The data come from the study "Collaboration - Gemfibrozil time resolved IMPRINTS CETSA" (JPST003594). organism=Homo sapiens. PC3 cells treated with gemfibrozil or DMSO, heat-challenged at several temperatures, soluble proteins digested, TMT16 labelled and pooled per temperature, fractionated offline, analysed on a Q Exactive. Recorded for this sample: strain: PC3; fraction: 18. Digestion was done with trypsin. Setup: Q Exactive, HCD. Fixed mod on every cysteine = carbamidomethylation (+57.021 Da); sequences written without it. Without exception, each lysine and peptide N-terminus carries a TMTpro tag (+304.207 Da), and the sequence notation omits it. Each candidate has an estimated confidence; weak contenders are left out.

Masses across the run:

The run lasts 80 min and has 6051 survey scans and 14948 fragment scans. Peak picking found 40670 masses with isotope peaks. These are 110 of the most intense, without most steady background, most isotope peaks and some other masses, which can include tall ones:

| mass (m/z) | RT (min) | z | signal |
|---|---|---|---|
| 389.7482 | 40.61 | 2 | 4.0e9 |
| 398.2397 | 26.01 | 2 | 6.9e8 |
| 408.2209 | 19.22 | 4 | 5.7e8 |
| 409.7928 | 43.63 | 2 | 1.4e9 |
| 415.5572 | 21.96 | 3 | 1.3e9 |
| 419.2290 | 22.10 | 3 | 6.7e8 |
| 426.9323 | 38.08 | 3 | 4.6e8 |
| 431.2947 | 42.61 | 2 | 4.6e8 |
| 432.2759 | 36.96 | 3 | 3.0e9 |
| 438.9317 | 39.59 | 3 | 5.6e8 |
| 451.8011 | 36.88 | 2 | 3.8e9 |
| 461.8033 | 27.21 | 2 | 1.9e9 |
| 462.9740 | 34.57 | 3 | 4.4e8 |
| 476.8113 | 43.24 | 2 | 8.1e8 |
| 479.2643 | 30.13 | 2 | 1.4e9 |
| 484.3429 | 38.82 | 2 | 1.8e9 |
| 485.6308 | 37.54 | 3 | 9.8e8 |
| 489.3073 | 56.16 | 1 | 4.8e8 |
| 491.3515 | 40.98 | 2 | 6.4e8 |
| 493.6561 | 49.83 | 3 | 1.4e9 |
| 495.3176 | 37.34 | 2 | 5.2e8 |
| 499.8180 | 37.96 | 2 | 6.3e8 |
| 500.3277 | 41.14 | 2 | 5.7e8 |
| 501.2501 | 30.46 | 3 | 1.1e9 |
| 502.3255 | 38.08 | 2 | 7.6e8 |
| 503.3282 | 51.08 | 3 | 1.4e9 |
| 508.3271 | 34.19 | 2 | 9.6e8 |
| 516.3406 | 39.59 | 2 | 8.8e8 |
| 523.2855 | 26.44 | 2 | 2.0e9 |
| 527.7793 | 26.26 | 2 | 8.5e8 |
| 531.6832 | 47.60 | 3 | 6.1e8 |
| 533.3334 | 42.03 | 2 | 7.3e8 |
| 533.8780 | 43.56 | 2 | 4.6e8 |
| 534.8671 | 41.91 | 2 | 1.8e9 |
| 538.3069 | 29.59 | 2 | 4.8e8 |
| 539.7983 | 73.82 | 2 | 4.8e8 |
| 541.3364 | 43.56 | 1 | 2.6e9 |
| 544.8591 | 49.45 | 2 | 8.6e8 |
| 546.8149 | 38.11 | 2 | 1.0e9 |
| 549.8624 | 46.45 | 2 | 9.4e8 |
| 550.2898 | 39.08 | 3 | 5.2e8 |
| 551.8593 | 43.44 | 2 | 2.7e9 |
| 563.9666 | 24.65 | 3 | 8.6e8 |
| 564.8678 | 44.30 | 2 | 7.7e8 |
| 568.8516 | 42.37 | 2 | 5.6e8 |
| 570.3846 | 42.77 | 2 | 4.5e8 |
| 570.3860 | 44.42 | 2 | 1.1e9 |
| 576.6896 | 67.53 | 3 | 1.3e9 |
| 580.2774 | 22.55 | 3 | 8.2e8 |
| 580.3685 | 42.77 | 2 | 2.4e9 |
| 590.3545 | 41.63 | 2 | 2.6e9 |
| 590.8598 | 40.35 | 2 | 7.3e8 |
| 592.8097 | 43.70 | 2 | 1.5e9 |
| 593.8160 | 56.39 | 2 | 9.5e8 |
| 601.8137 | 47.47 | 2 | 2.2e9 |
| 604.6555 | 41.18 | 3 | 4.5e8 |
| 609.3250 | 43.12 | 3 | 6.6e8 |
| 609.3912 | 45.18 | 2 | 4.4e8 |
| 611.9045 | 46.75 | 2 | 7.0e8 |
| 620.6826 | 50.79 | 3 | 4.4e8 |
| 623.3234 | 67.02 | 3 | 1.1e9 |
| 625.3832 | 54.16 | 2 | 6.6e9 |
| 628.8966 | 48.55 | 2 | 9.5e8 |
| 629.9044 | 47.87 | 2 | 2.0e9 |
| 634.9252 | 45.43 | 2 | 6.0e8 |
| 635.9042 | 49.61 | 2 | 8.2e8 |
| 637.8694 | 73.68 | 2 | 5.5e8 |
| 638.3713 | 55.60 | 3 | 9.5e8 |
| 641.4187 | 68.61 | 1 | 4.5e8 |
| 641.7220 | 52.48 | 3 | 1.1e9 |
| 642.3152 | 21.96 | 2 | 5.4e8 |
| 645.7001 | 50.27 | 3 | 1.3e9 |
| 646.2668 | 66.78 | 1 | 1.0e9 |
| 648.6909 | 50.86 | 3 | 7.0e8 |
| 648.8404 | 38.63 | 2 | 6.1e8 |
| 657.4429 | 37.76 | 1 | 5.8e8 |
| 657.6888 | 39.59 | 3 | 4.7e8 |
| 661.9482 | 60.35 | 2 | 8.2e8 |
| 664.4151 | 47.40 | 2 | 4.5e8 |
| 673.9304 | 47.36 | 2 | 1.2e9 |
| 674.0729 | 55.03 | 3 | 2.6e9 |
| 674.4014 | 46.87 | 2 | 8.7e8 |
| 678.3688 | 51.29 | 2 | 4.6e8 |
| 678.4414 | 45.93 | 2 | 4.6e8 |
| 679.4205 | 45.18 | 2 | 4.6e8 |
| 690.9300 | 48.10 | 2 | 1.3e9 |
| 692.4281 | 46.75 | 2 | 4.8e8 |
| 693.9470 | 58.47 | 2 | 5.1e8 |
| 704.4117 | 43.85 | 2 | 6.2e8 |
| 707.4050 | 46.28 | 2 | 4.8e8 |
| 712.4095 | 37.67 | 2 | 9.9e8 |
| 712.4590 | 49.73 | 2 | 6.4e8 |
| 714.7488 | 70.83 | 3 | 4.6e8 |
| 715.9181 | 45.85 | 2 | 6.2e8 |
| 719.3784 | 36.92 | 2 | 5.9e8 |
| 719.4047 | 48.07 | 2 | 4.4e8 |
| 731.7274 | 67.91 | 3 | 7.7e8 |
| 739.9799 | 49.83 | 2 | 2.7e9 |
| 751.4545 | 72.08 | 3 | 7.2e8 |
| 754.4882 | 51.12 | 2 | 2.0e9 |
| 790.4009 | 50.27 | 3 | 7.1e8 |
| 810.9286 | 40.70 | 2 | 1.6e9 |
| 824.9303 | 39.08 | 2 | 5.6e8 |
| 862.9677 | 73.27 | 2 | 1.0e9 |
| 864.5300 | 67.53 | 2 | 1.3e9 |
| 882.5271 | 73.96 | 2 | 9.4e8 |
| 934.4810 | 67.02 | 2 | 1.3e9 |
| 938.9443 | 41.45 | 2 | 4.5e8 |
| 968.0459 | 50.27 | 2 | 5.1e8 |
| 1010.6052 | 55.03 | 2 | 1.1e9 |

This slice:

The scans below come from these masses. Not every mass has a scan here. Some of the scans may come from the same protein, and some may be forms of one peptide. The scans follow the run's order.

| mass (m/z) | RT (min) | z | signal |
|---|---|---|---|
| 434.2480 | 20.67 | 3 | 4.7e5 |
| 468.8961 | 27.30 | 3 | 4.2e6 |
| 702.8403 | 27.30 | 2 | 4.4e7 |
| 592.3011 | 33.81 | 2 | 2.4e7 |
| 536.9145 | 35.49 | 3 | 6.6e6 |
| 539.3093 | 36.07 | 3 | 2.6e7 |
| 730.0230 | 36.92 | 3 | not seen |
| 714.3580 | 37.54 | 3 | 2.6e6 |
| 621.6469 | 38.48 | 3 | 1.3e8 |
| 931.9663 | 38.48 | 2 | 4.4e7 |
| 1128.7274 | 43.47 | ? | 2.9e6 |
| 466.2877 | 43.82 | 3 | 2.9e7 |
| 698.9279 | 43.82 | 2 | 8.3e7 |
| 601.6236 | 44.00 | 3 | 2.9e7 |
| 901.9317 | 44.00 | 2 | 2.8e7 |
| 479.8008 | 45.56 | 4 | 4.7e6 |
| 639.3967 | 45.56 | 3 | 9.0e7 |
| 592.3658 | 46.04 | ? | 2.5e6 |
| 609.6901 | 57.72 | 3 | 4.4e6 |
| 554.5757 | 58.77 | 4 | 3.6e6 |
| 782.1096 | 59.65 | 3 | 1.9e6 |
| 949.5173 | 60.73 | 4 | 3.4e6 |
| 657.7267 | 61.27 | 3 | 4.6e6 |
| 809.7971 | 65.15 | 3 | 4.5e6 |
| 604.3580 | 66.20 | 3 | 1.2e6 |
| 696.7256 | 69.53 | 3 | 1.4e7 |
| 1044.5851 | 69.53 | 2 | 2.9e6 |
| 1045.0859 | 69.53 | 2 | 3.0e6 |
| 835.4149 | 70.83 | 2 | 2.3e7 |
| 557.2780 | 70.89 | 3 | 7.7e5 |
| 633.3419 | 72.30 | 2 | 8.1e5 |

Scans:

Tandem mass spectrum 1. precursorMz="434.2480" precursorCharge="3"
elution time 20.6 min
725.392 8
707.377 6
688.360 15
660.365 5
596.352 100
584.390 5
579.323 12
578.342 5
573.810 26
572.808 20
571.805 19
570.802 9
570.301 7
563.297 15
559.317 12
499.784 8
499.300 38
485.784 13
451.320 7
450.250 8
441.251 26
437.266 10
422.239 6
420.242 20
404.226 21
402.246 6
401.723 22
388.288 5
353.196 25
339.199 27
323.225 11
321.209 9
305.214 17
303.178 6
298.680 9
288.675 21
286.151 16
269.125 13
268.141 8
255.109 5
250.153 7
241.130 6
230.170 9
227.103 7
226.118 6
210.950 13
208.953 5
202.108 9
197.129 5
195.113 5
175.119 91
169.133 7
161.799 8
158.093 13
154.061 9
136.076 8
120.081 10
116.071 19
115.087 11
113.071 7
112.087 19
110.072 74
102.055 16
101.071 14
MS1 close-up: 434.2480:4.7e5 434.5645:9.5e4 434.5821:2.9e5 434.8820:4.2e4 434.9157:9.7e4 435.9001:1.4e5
Annotated peaks:
- 175.119: y1+
- 303.178: y2+
- 402.246: y3+
- 499.300: y4+
- 250.153: y4++
- 596.352: y5+
- 298.680: y5++
- 725.392: y6+
- 441.251: y7++
- 420.242: b1+
- 288.675: b2++
- 353.196: b3++
- 401.723: b4++
- 450.250: b5++
- 499.784: b6++
- 158.093: y1-NH3+
- 286.151: y2-NH3+
- 579.323: y5-NH3+
- 559.317: b2-NH3+
- 688.360: b3-NH3+
- 169.133: int. PV-CO
- 195.113: int. PP
- 197.129: int. PV
- 227.103: int. EP
- 422.239: int. PPVQ
- 101.071: immonium Q
- 102.055: immonium E
- 112.087: immonium R-NH3
- 305.214: cleaved tag
First choice: DREPPVQR - near certain

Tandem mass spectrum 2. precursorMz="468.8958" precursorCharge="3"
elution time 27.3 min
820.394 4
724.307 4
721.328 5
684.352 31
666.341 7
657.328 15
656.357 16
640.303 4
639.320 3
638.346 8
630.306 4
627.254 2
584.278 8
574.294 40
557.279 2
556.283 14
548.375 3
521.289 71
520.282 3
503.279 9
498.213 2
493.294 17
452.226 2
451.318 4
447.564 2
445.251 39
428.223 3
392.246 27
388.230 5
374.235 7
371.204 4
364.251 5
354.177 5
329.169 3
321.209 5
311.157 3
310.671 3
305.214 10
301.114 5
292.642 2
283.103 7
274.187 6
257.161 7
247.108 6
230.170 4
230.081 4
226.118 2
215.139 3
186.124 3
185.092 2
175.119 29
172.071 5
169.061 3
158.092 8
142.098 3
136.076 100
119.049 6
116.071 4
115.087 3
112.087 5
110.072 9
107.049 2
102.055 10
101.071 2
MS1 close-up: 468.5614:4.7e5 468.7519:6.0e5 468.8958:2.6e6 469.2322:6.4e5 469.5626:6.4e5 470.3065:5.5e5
Annotated peaks:
- 175.119: y1+
- 274.187: y2+
- 388.230: y3+
- 445.251: y4+
- 574.294: y5+
- 721.328: y6+
- 392.246: b1+
- 521.289: b2+
- 684.352: b3+
- 158.092: y1-NH3+
- 257.161: y2-NH3+
- 371.204: y3-NH3+
- 428.223: y4-NH3+
- 556.283: y5-H2O+
- 657.328: y6-CH4SO+
- 820.394: y7-CH4SO+
- 498.213: y8-H2O++
- 503.279: b2-H2O+
- 666.341: b3-H2O+
- 364.251: a1+
- 493.294: a2+
- 656.357: a3+
- 447.564: p-CH4SO+++
- 172.071: int. GN
- 283.103: int. EGN-H2O
- 301.114: int. EGN
- 102.055: immonium E
- 112.087: immonium R-NH3
- 136.076: immonium Y
- 305.214: cleaved tag
First choice: SEYM[Oxidation]EGNVR - near certain

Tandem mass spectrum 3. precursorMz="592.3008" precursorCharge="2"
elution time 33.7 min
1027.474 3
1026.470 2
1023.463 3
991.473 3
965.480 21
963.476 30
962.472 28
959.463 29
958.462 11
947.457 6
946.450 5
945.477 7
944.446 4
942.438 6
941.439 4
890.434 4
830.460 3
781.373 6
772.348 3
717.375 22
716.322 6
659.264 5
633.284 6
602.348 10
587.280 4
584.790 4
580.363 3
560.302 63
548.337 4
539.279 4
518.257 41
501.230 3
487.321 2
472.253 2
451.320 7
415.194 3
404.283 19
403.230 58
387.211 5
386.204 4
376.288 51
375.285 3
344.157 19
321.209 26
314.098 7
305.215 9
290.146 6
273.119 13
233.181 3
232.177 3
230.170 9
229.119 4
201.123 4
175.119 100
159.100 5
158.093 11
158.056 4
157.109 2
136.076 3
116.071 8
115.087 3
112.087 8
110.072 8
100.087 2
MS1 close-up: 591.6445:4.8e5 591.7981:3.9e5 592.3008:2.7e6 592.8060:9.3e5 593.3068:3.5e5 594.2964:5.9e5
Annotated peaks:
- 175.119: y1+
- 290.146: y2+
- 403.230: y3+
- 518.257: y4+
- 633.284: y5+
- 404.283: b1+
- 781.373: b4+
- 157.109: y1-H2O+
- 158.093: y1-NH3+
- 273.119: y2-NH3+
- 386.204: y3-NH3+
- 501.230: y4-NH3+
- 716.322: y6-CH4SO+
- 487.321: b2-CH4SO+
- 602.348: b3-CH4SO+
- 717.375: b4-CH4SO+
- 830.460: b5-CH4SO+
- 991.473: b6-H2O+
- 376.288: a1+
- 560.302: p-CH4SO++
- 201.123: int. DL-CO
- 229.119: int. DL
- 112.087: immonium R-NH3
- 305.215: cleaved tag
First choice: VM[Oxidation]DDLDR - near certain

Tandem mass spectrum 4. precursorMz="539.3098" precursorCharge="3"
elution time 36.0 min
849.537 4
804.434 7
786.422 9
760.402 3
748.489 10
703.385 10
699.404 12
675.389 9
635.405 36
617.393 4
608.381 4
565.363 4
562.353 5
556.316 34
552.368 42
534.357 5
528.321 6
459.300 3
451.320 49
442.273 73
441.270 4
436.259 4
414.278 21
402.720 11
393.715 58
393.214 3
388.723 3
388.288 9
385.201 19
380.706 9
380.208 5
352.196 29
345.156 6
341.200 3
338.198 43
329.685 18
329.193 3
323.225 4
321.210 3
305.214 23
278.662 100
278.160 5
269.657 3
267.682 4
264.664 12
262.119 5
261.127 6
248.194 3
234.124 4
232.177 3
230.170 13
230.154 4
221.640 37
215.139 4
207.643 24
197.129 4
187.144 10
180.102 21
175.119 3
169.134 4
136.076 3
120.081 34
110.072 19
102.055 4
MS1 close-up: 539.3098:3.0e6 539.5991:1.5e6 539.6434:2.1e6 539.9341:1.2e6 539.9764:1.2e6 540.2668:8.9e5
Annotated peaks:
- 451.320: y1+
- 552.368: y2+
- 699.404: y3+
- 442.273: b1+
- 221.640: b1++
- 556.316: b2+
- 278.662: b2++
- 703.385: b3+
- 352.196: b3++
- 804.434: b4+
- 402.720: b4++
- 534.357: y2-H2O+
- 267.682: y2-H2O++
- 635.405: y3-CH4SO+
- 341.200: y3-H2O++
- 748.489: y4-CH4SO+
- 849.537: y5-CH4SO+
- 269.657: b2-H2O++
- 786.422: b4-H2O+
- 393.715: b4-H2O++
- 414.278: a1+
- 528.321: a2+
- 675.389: a3+
- 187.144: int. TI-CO
- 197.129: int. TI-H2O
- 215.139: int. TI
- 234.124: int. NF-CO
- 261.127: int. IM[Oxidation]
- 262.119: int. NF
- 110.072: immonium H
- 120.081: immonium F
- 305.214: cleaved tag
First choice: HNFTIM[Oxidation]TK - near certain

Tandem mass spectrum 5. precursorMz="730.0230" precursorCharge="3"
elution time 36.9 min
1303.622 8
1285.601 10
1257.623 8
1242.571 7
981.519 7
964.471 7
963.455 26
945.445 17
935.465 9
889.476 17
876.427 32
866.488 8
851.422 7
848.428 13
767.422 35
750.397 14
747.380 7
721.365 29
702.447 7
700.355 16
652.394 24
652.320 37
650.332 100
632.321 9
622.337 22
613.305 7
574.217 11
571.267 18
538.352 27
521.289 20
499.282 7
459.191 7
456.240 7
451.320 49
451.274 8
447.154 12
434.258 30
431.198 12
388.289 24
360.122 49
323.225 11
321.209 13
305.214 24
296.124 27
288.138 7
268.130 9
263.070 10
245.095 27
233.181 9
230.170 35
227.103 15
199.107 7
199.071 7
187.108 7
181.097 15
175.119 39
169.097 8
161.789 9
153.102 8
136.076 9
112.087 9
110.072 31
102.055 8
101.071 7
Annotated peaks:
- 451.320: y1+
- 538.352: y2+
- 652.394: y3+
- 767.422: y4+
- 866.488: y5+
- 981.519: y6+
- 613.305: y8++
- 434.258: b1+
- 521.289: b2+
- 650.332: b3+
- 747.380: b4+
- 876.427: b5+
- 963.455: b6+
- 750.397: y4-NH3+
- 632.321: b3-H2O+
- 945.445: b6-H2O+
- 622.337: a3+
- 848.428: a5+
- 935.465: a6+
- 360.122: int. PM[Oxidation]D
- 447.154: int. SPM[Oxidation]D
- 459.191: int. PM[Oxidation]DV
- 574.217: int. PM[Oxidation]DVD
- 102.055: immonium E
- 305.214: cleaved tag
First choice: ESEPESPM[Oxidation]DVDNSK - near certain

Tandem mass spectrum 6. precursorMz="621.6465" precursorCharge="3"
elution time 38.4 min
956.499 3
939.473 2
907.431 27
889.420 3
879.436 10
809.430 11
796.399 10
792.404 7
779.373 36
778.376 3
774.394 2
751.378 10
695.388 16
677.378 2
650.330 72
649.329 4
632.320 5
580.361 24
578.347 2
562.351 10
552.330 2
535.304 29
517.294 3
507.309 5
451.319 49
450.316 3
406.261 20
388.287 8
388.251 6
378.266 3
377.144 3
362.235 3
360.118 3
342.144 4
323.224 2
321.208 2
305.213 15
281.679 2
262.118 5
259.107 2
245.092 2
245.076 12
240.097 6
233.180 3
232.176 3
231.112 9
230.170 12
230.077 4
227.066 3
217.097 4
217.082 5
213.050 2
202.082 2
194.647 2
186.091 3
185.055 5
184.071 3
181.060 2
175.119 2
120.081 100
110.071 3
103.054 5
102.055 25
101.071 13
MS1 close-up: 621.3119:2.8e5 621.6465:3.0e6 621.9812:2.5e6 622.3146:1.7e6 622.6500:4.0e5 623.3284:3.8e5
Annotated peaks:
- 451.319: y1+
- 580.361: y2+
- 695.388: y3+
- 809.430: y4+
- 956.499: y5+
- 406.261: b1+
- 535.304: b2+
- 650.330: b3+
- 779.373: b4+
- 907.431: b5+
- 562.351: y2-H2O+
- 281.679: y2-H2O++
- 677.378: y3-H2O+
- 792.404: y4-NH3+
- 939.473: y5-NH3+
- 517.294: b2-H2O+
- 632.320: b3-H2O+
- 889.420: b5-H2O+
- 378.266: a1+
- 507.309: a2+
- 751.378: a4+
- 879.436: a5+
- 202.082: int. ND-CO
- 217.082: int. ED-CO
- 227.066: int. ED-H2O
- 230.077: int. ND
- 245.076: int. ED
- 262.118: int. FN
- 377.144: int. FND
- 101.071: immonium Q
- 102.055: immonium E
- 120.081: immonium F
- 305.213: cleaved tag
First choice: TEDEQFNDEK - near certain

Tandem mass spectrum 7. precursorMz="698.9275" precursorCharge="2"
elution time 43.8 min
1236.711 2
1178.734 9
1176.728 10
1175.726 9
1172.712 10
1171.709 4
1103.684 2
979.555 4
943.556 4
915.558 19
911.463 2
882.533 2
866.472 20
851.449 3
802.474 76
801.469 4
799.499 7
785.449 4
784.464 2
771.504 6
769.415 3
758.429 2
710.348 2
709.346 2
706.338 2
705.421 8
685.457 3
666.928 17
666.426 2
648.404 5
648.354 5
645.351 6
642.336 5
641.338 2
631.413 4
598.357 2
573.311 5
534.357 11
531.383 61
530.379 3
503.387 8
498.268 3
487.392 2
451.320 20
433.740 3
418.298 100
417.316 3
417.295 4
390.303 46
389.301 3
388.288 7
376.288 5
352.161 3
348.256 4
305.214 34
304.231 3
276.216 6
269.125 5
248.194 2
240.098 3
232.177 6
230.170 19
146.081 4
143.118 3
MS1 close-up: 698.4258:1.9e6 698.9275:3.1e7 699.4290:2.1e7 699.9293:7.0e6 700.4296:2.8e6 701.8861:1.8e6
Annotated peaks:
- 451.320: y1+
- 598.357: y2+
- 769.415: y4+
- 866.472: y5+
- 433.740: y5++
- 979.555: y6+
- 418.298: b1+
- 531.383: b2+
- 685.457: b4+
- 799.499: b5+
- 534.357: y2-CH4SO+
- 648.404: y3-CH4SO+
- 705.421: y4-CH4SO+
- 802.474: y5-CH4SO+
- 915.558: y6-CH4SO+
- 882.533: b6-CH4SO+
- 390.303: a1+
- 503.387: a2+
- 771.504: a5+
- 666.928: p-CH4SO++
- 269.125: int. PGN
- 305.214: cleaved tag
First choice: ILPGNM[Oxidation]K - near certain

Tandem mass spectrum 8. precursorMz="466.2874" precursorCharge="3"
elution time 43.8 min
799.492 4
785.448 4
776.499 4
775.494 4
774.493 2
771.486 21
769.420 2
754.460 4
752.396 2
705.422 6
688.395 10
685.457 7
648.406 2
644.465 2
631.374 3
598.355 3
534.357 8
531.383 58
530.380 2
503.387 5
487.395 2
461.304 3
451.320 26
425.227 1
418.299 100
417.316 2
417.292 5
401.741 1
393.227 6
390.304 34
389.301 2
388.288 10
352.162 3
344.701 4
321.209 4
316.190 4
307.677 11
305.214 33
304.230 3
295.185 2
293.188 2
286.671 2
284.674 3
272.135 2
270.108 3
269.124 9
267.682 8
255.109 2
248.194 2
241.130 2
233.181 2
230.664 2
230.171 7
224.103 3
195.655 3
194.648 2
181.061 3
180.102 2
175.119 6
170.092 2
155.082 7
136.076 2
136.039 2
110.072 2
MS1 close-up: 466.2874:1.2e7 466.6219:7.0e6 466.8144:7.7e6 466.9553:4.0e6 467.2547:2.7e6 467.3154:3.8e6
Same neutral mass as scan 7, at another charge and at about the same time. Recurring here: that scan's b1+, b2+, b4+, b5+, y1+, y2+ and y4+.
Annotated peaks:
- 451.320: y1+
- 598.355: y2+
- 769.420: y4+
- 418.299: b1+
- 531.383: b2+
- 685.457: b4+
- 799.492: b5+
- 534.357: y2-CH4SO+
- 705.422: y4-CH4SO+
- 752.396: y4-NH3+
- 425.227: y5-NH3++
- 390.304: a1+
- 503.387: a2+
- 155.082: int. PG
- 269.124: int. PGN
- 305.214: cleaved tag
First choice: ILPGNM[Oxidation]K - near certain

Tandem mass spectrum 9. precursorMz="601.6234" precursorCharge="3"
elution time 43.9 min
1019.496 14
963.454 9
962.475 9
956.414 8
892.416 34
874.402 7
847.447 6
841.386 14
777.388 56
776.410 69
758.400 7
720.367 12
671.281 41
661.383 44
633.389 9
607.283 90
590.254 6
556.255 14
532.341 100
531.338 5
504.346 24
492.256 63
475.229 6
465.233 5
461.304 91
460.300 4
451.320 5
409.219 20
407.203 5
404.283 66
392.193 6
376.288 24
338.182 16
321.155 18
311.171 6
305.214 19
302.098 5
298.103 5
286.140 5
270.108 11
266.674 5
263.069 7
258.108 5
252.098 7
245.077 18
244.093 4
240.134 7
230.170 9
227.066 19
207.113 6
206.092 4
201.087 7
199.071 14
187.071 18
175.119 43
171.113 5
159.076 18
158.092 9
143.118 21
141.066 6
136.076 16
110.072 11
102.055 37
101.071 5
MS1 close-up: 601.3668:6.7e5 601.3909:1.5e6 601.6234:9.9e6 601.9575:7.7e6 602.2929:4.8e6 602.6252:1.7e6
Annotated peaks:
- 175.119: y1+
- 338.182: y2+
- 409.219: y3+
- 556.255: y4+
- 671.281: y5+
- 841.386: y7+
- 956.414: y8+
- 404.283: b1+
- 461.304: b2+
- 532.341: b3+
- 661.383: b4+
- 776.410: b5+
- 847.447: b6+
- 962.475: b7+
- 1019.496: b8+
- 158.092: y1-NH3+
- 321.155: y2-NH3+
- 392.193: y3-NH3+
- 492.256: y4-CH4SO+
- 607.283: y5-CH4SO+
- 720.367: y6-CH4SO+
- 777.388: y7-CH4SO+
- 892.416: y8-CH4SO+
- 963.454: y9-CH4SO+
- 758.400: b5-H2O+
- 376.288: a1+
- 504.346: a3+
- 633.389: a4+
- 143.118: int. GI-CO
- 159.076: int. DA-CO
- 171.113: int. GI
- 187.071: int. DA
- 201.087: int. AE
- 227.066: int. ED-H2O
- 244.093: int. ADG
- 245.077: int. ED
- 258.108: int. GAE
- 263.069: int. DM[Oxidation]
- 286.140: int. DGI
- 302.098: int. DAD
- 102.055: immonium E
- 136.076: immonium Y
- 305.214: cleaved tag
First choice: VGAEDADGIDM[Oxidation]AYR - near certain

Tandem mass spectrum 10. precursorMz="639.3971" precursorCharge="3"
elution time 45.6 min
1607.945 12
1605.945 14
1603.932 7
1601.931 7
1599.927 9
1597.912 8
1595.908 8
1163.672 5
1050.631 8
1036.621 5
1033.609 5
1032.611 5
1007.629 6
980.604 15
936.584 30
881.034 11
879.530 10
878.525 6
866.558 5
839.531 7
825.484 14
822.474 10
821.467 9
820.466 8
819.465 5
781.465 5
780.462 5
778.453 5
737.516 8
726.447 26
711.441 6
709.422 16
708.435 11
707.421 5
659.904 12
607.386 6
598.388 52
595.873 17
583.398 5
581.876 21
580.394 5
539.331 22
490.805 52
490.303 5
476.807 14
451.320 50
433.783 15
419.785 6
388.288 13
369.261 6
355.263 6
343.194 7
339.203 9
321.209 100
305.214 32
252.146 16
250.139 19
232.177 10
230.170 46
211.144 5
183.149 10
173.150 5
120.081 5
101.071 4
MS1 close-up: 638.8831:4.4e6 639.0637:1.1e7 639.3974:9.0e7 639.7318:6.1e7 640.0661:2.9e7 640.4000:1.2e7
Annotated peaks:
- 451.320: y1+
- 598.388: y2+
- 726.447: y3+
- 839.531: y4+
- 936.584: y5+
- 1050.631: y6+
- 737.516: b1+
- 369.261: b1++
- 866.558: b2+
- 433.783: b2++
- 980.604: b3+
- 490.805: b3++
- 539.331: b4++
- 595.873: b5++
- 659.904: b6++
- 708.435: y3-H2O+
- 709.422: y3-NH3+
- 1033.609: y6-NH3+
- 339.203: int. PLQ
- 101.071: immonium Q
- 120.081: immonium F
- 305.214: cleaved tag
First choice: KENPLQFK - near certain

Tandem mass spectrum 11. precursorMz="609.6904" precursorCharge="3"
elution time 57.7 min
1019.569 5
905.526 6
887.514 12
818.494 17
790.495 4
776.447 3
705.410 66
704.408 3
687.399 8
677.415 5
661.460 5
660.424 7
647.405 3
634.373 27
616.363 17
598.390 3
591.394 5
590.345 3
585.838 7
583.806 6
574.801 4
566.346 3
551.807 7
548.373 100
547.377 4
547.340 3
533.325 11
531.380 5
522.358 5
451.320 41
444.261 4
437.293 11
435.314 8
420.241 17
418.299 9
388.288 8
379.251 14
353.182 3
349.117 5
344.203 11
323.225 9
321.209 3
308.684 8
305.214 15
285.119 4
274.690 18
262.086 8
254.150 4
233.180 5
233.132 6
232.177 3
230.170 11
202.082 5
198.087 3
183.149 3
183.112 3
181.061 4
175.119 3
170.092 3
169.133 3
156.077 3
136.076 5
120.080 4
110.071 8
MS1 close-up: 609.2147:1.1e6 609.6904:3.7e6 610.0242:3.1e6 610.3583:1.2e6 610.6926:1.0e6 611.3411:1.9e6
Annotated peaks:
- 451.320: y1+
- 548.373: y2+
- 274.690: y2++
- 661.460: y3+
- 704.408: y10++
- 420.241: b1+
- 533.325: b2+
- 634.373: b3+
- 705.410: b4+
- 818.494: b5+
- 905.526: b6+
- 1019.569: b7+
- 616.363: b3-H2O+
- 687.399: b4-H2O+
- 887.514: b6-H2O+
- 677.415: a4+
- 790.495: a5+
- 202.082: int. SN
- 262.086: int. NM[Oxidation]
- 349.117: int. SNM[Oxidation]
- 305.214: cleaved tag
First choice: DLTALSNM[Oxidation]LPK - near certain

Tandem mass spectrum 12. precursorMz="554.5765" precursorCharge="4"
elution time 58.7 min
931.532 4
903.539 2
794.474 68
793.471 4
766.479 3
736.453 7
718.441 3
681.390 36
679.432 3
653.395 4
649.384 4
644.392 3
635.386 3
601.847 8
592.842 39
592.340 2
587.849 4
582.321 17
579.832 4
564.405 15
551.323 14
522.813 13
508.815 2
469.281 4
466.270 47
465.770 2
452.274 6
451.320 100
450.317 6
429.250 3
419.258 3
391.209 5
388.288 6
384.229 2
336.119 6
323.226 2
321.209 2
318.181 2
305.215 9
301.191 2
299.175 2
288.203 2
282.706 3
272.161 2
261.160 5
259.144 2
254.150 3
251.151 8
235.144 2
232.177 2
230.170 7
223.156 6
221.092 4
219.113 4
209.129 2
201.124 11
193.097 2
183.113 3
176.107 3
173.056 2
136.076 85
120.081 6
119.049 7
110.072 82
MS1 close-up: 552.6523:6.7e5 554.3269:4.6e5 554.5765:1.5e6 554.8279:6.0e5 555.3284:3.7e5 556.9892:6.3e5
Annotated peaks:
- 451.320: y1+
- 564.405: y2+
- 282.706: y2++
- 679.432: y3+
- 736.453: y4+
- 419.258: b2+
- 582.321: b3+
- 681.390: b4+
- 794.474: b5+
- 931.532: b6+
- 466.270: b6++
- 522.813: b7++
- 551.323: b8++
- 601.847: b9++
- 718.441: y4-H2O+
- 592.842: b9-H2O++
- 649.384: b10-H2O++
- 653.395: a4+
- 766.479: a5+
- 903.539: a6+
- 173.056: int. GD
- 193.097: int. GY-CO
- 221.092: int. GY
- 223.156: int. LH-CO
- 251.151: int. LH
- 254.150: int. IGT-H2O
- 272.161: int. IGT
- 336.119: int. YGD
- 110.072: immonium H
- 136.076: immonium Y
- 305.215: cleaved tag
First choice: GGYVLHIGTIYGDLK at M+1 - near certain

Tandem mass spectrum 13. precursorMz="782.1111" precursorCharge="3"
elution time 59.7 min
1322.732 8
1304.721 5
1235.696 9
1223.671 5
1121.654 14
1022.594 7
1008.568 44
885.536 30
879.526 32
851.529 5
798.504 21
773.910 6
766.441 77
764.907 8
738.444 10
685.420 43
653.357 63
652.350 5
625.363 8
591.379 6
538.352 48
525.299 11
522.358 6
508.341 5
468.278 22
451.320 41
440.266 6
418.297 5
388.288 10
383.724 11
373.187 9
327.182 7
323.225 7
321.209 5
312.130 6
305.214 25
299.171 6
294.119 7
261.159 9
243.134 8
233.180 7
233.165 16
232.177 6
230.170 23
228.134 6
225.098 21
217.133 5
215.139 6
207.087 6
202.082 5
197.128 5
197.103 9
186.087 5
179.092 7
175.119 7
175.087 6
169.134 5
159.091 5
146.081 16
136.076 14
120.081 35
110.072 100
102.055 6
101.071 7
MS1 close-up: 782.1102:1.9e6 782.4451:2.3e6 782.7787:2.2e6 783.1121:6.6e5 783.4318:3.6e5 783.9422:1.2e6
Annotated peaks:
- 451.320: y1+
- 538.352: y2+
- 685.420: y3+
- 798.504: y4+
- 885.536: y5+
- 1022.594: y6+
- 1223.671: y8+
- 468.278: b1+
- 525.299: b2+
- 653.357: b3+
- 766.441: b4+
- 879.526: b5+
- 1008.568: b6+
- 1121.654: b7+
- 1235.696: b8+
- 1322.732: b9+
- 773.910: b11++
- 1304.721: b9-H2O+
- 764.907: b11-H2O++
- 625.363: a3+
- 738.444: a4+
- 851.529: a5+
- 186.087: int. GQ
- 197.103: int. SH-CO
- 202.082: int. NS
- 207.087: int. SH-H2O
- 215.139: int. IE-CO
- 225.098: int. SH
- 228.134: int. IN
- 233.165: int. LF-CO
- 243.134: int. IE
- 261.159: int. LF
- 294.119: int. SHS-H2O
- 299.171: int. GQL
- 312.130: int. SHS
- 101.071: immonium Q
- 102.055: immonium E
- 110.072: immonium H
- 120.081: immonium F
- 136.076: immonium Y
- 305.214: cleaved tag
First choice: YGQLIEINSHSLFSK - near certain

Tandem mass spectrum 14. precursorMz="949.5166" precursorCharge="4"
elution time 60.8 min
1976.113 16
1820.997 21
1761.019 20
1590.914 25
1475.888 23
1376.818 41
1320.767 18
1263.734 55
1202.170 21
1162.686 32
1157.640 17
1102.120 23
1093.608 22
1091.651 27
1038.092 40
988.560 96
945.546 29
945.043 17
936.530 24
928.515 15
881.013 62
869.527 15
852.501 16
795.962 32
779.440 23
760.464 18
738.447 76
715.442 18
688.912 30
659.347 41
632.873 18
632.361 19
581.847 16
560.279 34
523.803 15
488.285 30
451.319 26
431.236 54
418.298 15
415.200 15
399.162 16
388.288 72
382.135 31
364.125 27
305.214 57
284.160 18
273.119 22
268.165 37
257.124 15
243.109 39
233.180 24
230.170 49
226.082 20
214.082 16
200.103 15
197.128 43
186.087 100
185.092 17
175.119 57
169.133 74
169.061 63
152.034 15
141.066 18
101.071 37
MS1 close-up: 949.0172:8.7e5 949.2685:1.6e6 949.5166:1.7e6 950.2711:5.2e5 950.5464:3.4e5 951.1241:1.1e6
Annotated peaks:
- 451.319: y1+
- 1162.686: b5+
- 581.847: b5++
- 1475.888: b8+
- 738.447: b8++
- 1590.914: b9+
- 795.962: b9++
- 305.214: cleaved tag
First choice: SHSNKLVTDCVAAMN[Deamidated]PDAVLRVGGAGNK - long shot; else SHSNKLVTDCVAAMNPDAVLRVGGAGN[Deamidated]K - long shot

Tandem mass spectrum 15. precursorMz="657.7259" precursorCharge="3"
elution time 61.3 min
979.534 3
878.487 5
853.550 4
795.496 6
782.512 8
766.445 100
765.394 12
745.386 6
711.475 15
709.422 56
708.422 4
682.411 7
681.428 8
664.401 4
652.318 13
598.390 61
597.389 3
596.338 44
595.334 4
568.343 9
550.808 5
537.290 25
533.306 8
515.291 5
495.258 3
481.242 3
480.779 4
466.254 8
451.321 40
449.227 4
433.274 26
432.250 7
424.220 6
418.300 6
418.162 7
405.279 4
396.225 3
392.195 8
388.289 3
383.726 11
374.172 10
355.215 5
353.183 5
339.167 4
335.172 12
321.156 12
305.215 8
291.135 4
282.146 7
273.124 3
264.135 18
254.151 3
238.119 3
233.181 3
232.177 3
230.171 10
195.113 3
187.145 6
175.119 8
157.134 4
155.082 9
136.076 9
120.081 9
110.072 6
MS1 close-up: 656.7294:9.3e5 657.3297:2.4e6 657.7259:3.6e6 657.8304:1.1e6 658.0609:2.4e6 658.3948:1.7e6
Annotated peaks:
- 451.321: y1+
- 598.390: y2+
- 711.475: y3+
- 782.512: y4+
- 853.550: y5+
- 433.274: b1+
- 596.338: b2+
- 709.422: b3+
- 766.445: b4+
- 405.279: a1+
- 568.343: a2+
- 681.428: a3+
- 155.082: int. GP
- 195.113: int. PP
- 264.135: int. PPS-H2O
- 282.146: int. PPS
- 339.167: int. GPPS
- 353.183: int. PPSA
- 424.220: int. PPSAA
- 495.258: int. PPSAAA
- 120.081: immonium F
- 136.076: immonium Y
- 305.215: cleaved tag
First choice: QYIGPPSAAAIFK - near certain

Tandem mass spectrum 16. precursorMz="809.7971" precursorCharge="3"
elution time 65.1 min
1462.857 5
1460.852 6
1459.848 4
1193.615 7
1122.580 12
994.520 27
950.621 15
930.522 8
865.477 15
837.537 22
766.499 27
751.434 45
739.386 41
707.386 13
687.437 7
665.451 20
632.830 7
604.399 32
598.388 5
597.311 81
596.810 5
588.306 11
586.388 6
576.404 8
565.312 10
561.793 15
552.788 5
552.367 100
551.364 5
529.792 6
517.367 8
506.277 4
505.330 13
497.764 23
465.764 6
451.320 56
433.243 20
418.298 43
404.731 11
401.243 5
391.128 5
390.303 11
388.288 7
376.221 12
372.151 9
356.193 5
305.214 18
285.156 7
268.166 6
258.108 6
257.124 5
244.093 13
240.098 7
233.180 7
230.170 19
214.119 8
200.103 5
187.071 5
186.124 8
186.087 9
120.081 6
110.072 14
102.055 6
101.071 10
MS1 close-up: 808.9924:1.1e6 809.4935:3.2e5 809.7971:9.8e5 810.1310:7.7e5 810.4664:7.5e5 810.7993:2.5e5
Annotated peaks:
- 451.320: y1+
- 552.367: y2+
- 665.451: y3+
- 766.499: y4+
- 837.537: y5+
- 950.621: y6+
- 418.298: b1+
- 505.330: b2+
- 604.399: b3+
- 751.434: b4+
- 865.477: b6+
- 994.520: b7+
- 1122.580: b8+
- 1193.615: b9+
- 586.388: b3-H2O+
- 687.437: b4-CH4SO+
- 930.522: b7-CH4SO+
- 390.303: a1+
- 576.404: a3+
- 186.087: int. AN
- 186.124: int. NV-CO
- 187.071: int. GE
- 200.103: int. QA
- 214.119: int. NV
- 240.098: int. EQ-H2O
- 244.093: int. GGE
- 257.124: int. AAN
- 258.108: int. EQ
- 285.156: int. ANV
- 356.193: int. AANV
- 372.151: int. GGEQ
- 391.128: int. M[Oxidation]GGE
- 101.071: immonium Q
- 102.055: immonium E
- 305.214: cleaved tag
First choice: ISVM[Oxidation]GGEQAANVLATITK - near certain

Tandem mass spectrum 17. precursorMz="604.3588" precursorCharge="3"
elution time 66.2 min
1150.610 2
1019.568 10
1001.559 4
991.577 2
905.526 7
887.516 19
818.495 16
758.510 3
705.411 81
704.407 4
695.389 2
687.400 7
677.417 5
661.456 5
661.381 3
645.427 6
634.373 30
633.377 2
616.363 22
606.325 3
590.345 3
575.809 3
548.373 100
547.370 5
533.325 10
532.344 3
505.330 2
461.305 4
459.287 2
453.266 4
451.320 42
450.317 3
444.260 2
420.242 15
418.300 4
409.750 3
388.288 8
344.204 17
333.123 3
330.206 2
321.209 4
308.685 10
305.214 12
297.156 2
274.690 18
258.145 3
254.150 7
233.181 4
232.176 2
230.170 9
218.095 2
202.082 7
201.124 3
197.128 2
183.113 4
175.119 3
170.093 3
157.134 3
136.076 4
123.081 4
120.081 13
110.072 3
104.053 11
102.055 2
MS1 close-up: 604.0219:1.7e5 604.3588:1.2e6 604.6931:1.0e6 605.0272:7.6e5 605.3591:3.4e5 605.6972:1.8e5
Relative to scan 11, the neutral mass is about 15.99 Da lighter. Shared peaks include scan 11's b4+, b5+, b6+, b7+, y1+, y2+, y2++ and y3+.
Annotated peaks:
- 451.320: y1+
- 548.373: y2+
- 274.690: y2++
- 661.456: y3+
- 420.242: b1+
- 533.325: b2+
- 634.373: b3+
- 705.411: b4+
- 818.495: b5+
- 905.526: b6+
- 1019.568: b7+
- 1150.610: b8+
- 616.363: b3-H2O+
- 687.400: b4-H2O+
- 887.516: b6-H2O+
- 1001.559: b7-H2O+
- 505.330: a2+
- 677.417: a4+
- 991.577: a7+
- 183.113: int. LS-H2O
- 201.124: int. LS
- 202.082: int. SN
- 333.123: int. SNM
- 104.053: immonium M
- 305.214: cleaved tag
First choice: DLTALSNMLPK - near certain

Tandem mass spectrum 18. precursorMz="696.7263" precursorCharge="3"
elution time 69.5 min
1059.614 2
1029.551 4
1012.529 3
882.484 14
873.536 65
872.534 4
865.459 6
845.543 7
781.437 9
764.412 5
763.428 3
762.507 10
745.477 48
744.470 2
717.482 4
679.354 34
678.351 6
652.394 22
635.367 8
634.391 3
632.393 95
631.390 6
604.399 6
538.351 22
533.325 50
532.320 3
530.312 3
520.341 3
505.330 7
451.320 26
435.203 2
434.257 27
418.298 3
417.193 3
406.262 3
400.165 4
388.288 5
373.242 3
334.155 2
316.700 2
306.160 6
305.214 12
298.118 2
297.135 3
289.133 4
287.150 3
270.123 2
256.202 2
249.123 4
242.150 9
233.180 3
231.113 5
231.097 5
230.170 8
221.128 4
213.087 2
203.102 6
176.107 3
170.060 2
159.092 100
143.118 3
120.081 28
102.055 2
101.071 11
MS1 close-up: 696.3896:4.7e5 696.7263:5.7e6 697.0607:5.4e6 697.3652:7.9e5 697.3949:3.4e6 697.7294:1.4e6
Annotated peaks:
- 451.320: y1+
- 538.351: y2+
- 652.394: y3+
- 781.437: y4+
- 882.484: y5+
- 1029.551: y6+
- 434.257: b1+
- 533.325: b2+
- 632.393: b3+
- 745.477: b4+
- 873.536: b5+
- 1059.614: b6+
- 520.341: y2-H2O+
- 635.367: y3-NH3+
- 763.428: y4-H2O+
- 764.412: y4-NH3+
- 865.459: y5-NH3+
- 1012.529: y6-NH3+
- 406.262: a1+
- 505.330: a2+
- 604.399: a3+
- 717.482: a4+
- 845.543: a5+
- 203.102: int. TE-CO
- 213.087: int. TE-H2O
- 221.128: int. FT-CO
- 231.097: int. TE
- 231.113: int. FT-H2O
- 242.150: int. LQ
- 249.123: int. FT
- 306.160: int. WF-CO
- 334.155: int. WF
- 417.193: int. WFT-H2O
- 435.203: int. WFT
- 101.071: immonium Q
- 102.055: immonium E
- 120.081: immonium F
- 159.092: immonium W
- 305.214: cleaved tag
First choice: EVVLQWFTENSK - near certain

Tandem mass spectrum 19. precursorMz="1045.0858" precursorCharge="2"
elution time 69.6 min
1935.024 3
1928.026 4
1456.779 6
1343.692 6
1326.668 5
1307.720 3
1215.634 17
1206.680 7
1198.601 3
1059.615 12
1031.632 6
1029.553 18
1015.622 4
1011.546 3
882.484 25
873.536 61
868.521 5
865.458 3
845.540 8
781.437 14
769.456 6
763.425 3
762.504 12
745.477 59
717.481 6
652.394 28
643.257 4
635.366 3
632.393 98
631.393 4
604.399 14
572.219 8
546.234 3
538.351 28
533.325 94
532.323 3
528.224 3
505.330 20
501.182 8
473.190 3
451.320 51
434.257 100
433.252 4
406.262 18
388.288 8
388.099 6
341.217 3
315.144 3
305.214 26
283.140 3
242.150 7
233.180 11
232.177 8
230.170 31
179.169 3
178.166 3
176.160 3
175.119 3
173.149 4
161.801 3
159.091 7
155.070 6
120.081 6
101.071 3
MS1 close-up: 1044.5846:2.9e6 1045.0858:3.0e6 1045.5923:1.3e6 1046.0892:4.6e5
Annotated peaks:
- 451.320: y1+
- 538.351: y2+
- 652.394: y3+
- 781.437: y4+
- 882.484: y5+
- 1029.553: y6+
- 1215.634: y7+
- 1343.692: y8+
- 1456.779: y9+
- 434.257: b1+
- 533.325: b2+
- 632.393: b3+
- 745.477: b4+
- 873.536: b5+
- 1059.615: b6+
- 1206.680: b7+
- 1307.720: b8+
- 635.366: y3-NH3+
- 763.425: y4-H2O+
- 865.458: y5-NH3+
- 1011.546: y6-H2O+
- 1198.601: y7-NH3+
- 1326.668: y8-NH3+
- 406.262: a1+
- 505.330: a2+
- 604.399: a3+
- 717.481: a4+
- 845.540: a5+
- 242.150: int. LQ
- 315.144: int. QW
- 341.217: int. VLQ
- 101.071: immonium Q
- 120.081: immonium F
- 159.091: immonium W
- 305.214: cleaved tag
First choice: EVVLQWFTENSK at M+1 - near certain

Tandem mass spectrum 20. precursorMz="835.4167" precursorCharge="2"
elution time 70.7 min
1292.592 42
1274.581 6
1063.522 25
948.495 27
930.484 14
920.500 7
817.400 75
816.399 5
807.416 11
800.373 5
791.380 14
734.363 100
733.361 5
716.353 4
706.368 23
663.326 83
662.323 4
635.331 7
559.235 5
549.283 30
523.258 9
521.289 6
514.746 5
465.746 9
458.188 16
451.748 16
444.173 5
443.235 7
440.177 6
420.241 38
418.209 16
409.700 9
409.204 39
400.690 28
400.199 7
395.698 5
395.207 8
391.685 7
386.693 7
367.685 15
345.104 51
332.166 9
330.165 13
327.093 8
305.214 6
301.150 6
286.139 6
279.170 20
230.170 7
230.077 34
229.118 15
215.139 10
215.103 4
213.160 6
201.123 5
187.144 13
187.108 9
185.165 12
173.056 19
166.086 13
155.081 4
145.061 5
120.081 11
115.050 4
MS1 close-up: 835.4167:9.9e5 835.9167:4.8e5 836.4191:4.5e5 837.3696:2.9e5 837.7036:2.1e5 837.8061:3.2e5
Annotated peaks:
- 166.086: y1+
- 279.170: y2+
- 420.241: b1+
- 549.283: b2+
- 663.326: b3+
- 734.363: b4+
- 948.495: b6+
- 1063.522: b7+
- 1292.592: b10+
- 716.353: b4-H2O+
- 817.400: b5-H2O+
- 930.484: b6-H2O+
- 1274.581: b10-H2O+
- 521.289: a2+
- 635.331: a3+
- 706.368: a4+
- 920.500: a6+
- 115.050: int. GG
- 145.061: int. DG-CO
- 173.056: int. DG
- 185.165: int. VL-CO
- 187.108: int. DV-CO
- 187.144: int. TL-CO
- 201.123: int. LD-CO
- 213.160: int. VL
- 215.103: int. DV
- 215.139: int. TL
- 229.118: int. LD
- 230.077: int. DGG
- 286.139: int. LDG
- 330.165: int. TLD
- 345.104: int. DGGD
- 120.081: immonium F
- 305.214: cleaved tag
First choice: DENATLDGGDVLF - near certain

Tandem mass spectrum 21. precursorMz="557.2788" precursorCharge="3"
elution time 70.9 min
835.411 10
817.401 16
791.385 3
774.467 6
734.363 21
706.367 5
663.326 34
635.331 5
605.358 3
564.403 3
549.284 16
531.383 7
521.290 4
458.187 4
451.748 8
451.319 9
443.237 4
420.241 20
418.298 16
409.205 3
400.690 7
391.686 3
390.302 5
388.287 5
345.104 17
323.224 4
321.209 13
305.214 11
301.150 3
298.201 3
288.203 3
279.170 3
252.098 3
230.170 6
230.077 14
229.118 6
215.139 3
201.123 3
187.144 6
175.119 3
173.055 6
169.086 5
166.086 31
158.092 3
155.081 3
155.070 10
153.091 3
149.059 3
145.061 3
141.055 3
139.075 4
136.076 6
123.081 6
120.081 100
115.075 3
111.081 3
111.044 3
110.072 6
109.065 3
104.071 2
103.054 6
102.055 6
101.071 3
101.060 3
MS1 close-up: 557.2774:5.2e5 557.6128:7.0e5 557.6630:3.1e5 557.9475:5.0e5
The same neutral mass as scan 20, in a different charge state and at about the same time. Shared peaks include that scan's b1+, b2+, b3+, b4+, y1+ and y2+.
Annotated peaks:
- 166.086: y1+
- 279.170: y2+
- 420.241: b1+
- 549.284: b2+
- 663.326: b3+
- 734.363: b4+
- 835.411: b5+
- 817.401: b5-H2O+
- 521.290: a2+
- 635.331: a3+
- 706.367: a4+
- 145.061: int. DG-CO
- 173.055: int. DG
- 187.144: int. TL-CO
- 201.123: int. LD-CO
- 215.139: int. TL
- 229.118: int. LD
- 230.077: int. DGG
- 345.104: int. DGGD
- 102.055: immonium E
- 120.081: immonium F
- 305.214: cleaved tag
First choice: DENATLDGGDVLF - near certain

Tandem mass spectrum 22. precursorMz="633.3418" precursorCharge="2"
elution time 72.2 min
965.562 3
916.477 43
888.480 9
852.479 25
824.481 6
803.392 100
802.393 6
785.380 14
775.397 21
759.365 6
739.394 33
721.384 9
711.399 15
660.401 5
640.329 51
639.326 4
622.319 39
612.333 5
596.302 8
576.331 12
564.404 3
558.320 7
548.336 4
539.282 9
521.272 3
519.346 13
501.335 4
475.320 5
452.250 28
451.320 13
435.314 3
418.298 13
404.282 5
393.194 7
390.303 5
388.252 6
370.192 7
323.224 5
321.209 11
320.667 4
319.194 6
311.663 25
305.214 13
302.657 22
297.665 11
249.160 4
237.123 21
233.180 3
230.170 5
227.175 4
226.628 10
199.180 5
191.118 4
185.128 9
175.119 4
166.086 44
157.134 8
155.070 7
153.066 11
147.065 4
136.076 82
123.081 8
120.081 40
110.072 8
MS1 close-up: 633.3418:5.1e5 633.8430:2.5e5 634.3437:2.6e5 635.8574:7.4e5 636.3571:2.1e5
Annotated peaks:
- 166.086: y1+
- 237.123: y2+
- 452.250: b1+
- 539.282: b2+
- 640.329: b3+
- 803.392: b4+
- 916.477: b5+
- 521.272: b2-H2O+
- 576.331: b3-CH4SO+
- 622.319: b3-H2O+
- 739.394: b4-CH4SO+
- 785.380: b4-H2O+
- 852.479: b5-CH4SO+
- 965.562: b6-CH4SO+
- 612.333: a3+
- 775.397: a4+
- 888.480: a5+
- 157.134: int. LA-CO
- 185.128: int. LA
- 199.180: int. LL-CO
- 227.175: int. LL
- 120.081: immonium F
- 136.076: immonium Y
- 305.214: cleaved tag
First choice: M[Oxidation]STYLLAF - near certain

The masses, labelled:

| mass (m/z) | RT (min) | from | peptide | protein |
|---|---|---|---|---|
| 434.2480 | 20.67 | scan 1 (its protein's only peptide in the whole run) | DREPPVQR | HIRIP3 (rests on one peptide) |
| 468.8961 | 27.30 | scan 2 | SEYM[Oxidation]EGNVR | ANPEP |
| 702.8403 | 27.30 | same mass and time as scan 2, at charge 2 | SEYM[Oxidation]EGNVR | ANPEP |
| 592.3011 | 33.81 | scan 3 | VM[Oxidation]DDLDR | AARS1 |
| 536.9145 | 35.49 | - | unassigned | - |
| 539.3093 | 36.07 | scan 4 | HNFTIM[Oxidation]TK | CAB39 |
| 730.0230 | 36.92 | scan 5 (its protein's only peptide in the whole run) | ESEPESPM[Oxidation]DVDNSK | PARG (rests on one peptide) |
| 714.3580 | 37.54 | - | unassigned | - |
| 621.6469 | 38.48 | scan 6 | TEDEQFNDEK | CAB39 |
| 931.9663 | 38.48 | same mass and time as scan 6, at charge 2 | TEDEQFNDEK | CAB39 |
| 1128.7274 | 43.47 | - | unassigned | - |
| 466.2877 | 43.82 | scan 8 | ILPGNM[Oxidation]K | AARS1 |
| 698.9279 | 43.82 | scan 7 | ILPGNM[Oxidation]K | AARS1 |
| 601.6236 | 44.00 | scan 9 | VGAEDADGIDM[Oxidation]AYR | AARS1 |
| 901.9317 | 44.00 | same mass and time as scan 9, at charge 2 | VGAEDADGIDM[Oxidation]AYR | AARS1 |
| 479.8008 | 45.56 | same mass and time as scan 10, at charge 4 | KENPLQFK | RDX (or a close relative) |
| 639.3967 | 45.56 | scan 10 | KENPLQFK | RDX (or a close relative) |
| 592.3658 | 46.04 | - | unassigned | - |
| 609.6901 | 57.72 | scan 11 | DLTALSNM[Oxidation]LPK | ANPEP |
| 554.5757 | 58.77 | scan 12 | GGYVLHIGTIYGDLK at M+1 | AARS1 |
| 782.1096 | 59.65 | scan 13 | YGQLIEINSHSLFSK | TRIP13 |
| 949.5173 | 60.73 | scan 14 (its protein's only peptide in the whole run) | SHSNKLVTDCVAAMN[Deamidated]PDAVLRVGGAGNK (only a guess) | BPNT1, if the peptide is right (rests on one peptide) |
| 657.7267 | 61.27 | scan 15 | QYIGPPSAAAIFK | TRIP13 |
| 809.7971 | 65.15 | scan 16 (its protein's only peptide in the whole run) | ISVM[Oxidation]GGEQAANVLATITK | MCCC2 (rests on one peptide) |
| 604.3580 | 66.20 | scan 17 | DLTALSNMLPK | ANPEP |
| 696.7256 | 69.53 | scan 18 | EVVLQWFTENSK | ANPEP |
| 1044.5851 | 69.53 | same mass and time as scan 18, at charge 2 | EVVLQWFTENSK | ANPEP |
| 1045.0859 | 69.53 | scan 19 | EVVLQWFTENSK at M+1 | ANPEP |
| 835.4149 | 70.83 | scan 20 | DENATLDGGDVLF | DDAH1 |
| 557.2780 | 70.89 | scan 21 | DENATLDGGDVLF | DDAH1 |
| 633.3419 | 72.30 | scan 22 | M[Oxidation]STYLLAF | ANPEP |

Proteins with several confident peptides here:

- Scans 2, 11, 17, 18, 19 and 22: 4 peptides of Aminopeptidase N (ANPEP, P15144). These scans cover residues 196-204, 242-252, 275-282 and 956-967 of its 967 residues.
- Scans 3, 7, 8, 9 and 12: 4 peptides of Alanine--tRNA ligase, cytoplasmic (AARS1, P49588). These scans cover residues 166-172, 283-296, 570-584 and 825-831 of its 968 residues.
- Scans 4 and 6: 2 peptides of Calcium-binding protein 39 (CAB39, Q9Y376). These scans cover residues 241-248 and 314-323 of its 341 residues.
- Scans 13 and 15: 2 peptides of Pachytene checkpoint protein 2 homolog (TRIP13, Q15645). These scans cover residues 206-220 and 317-329 of its 432 residues.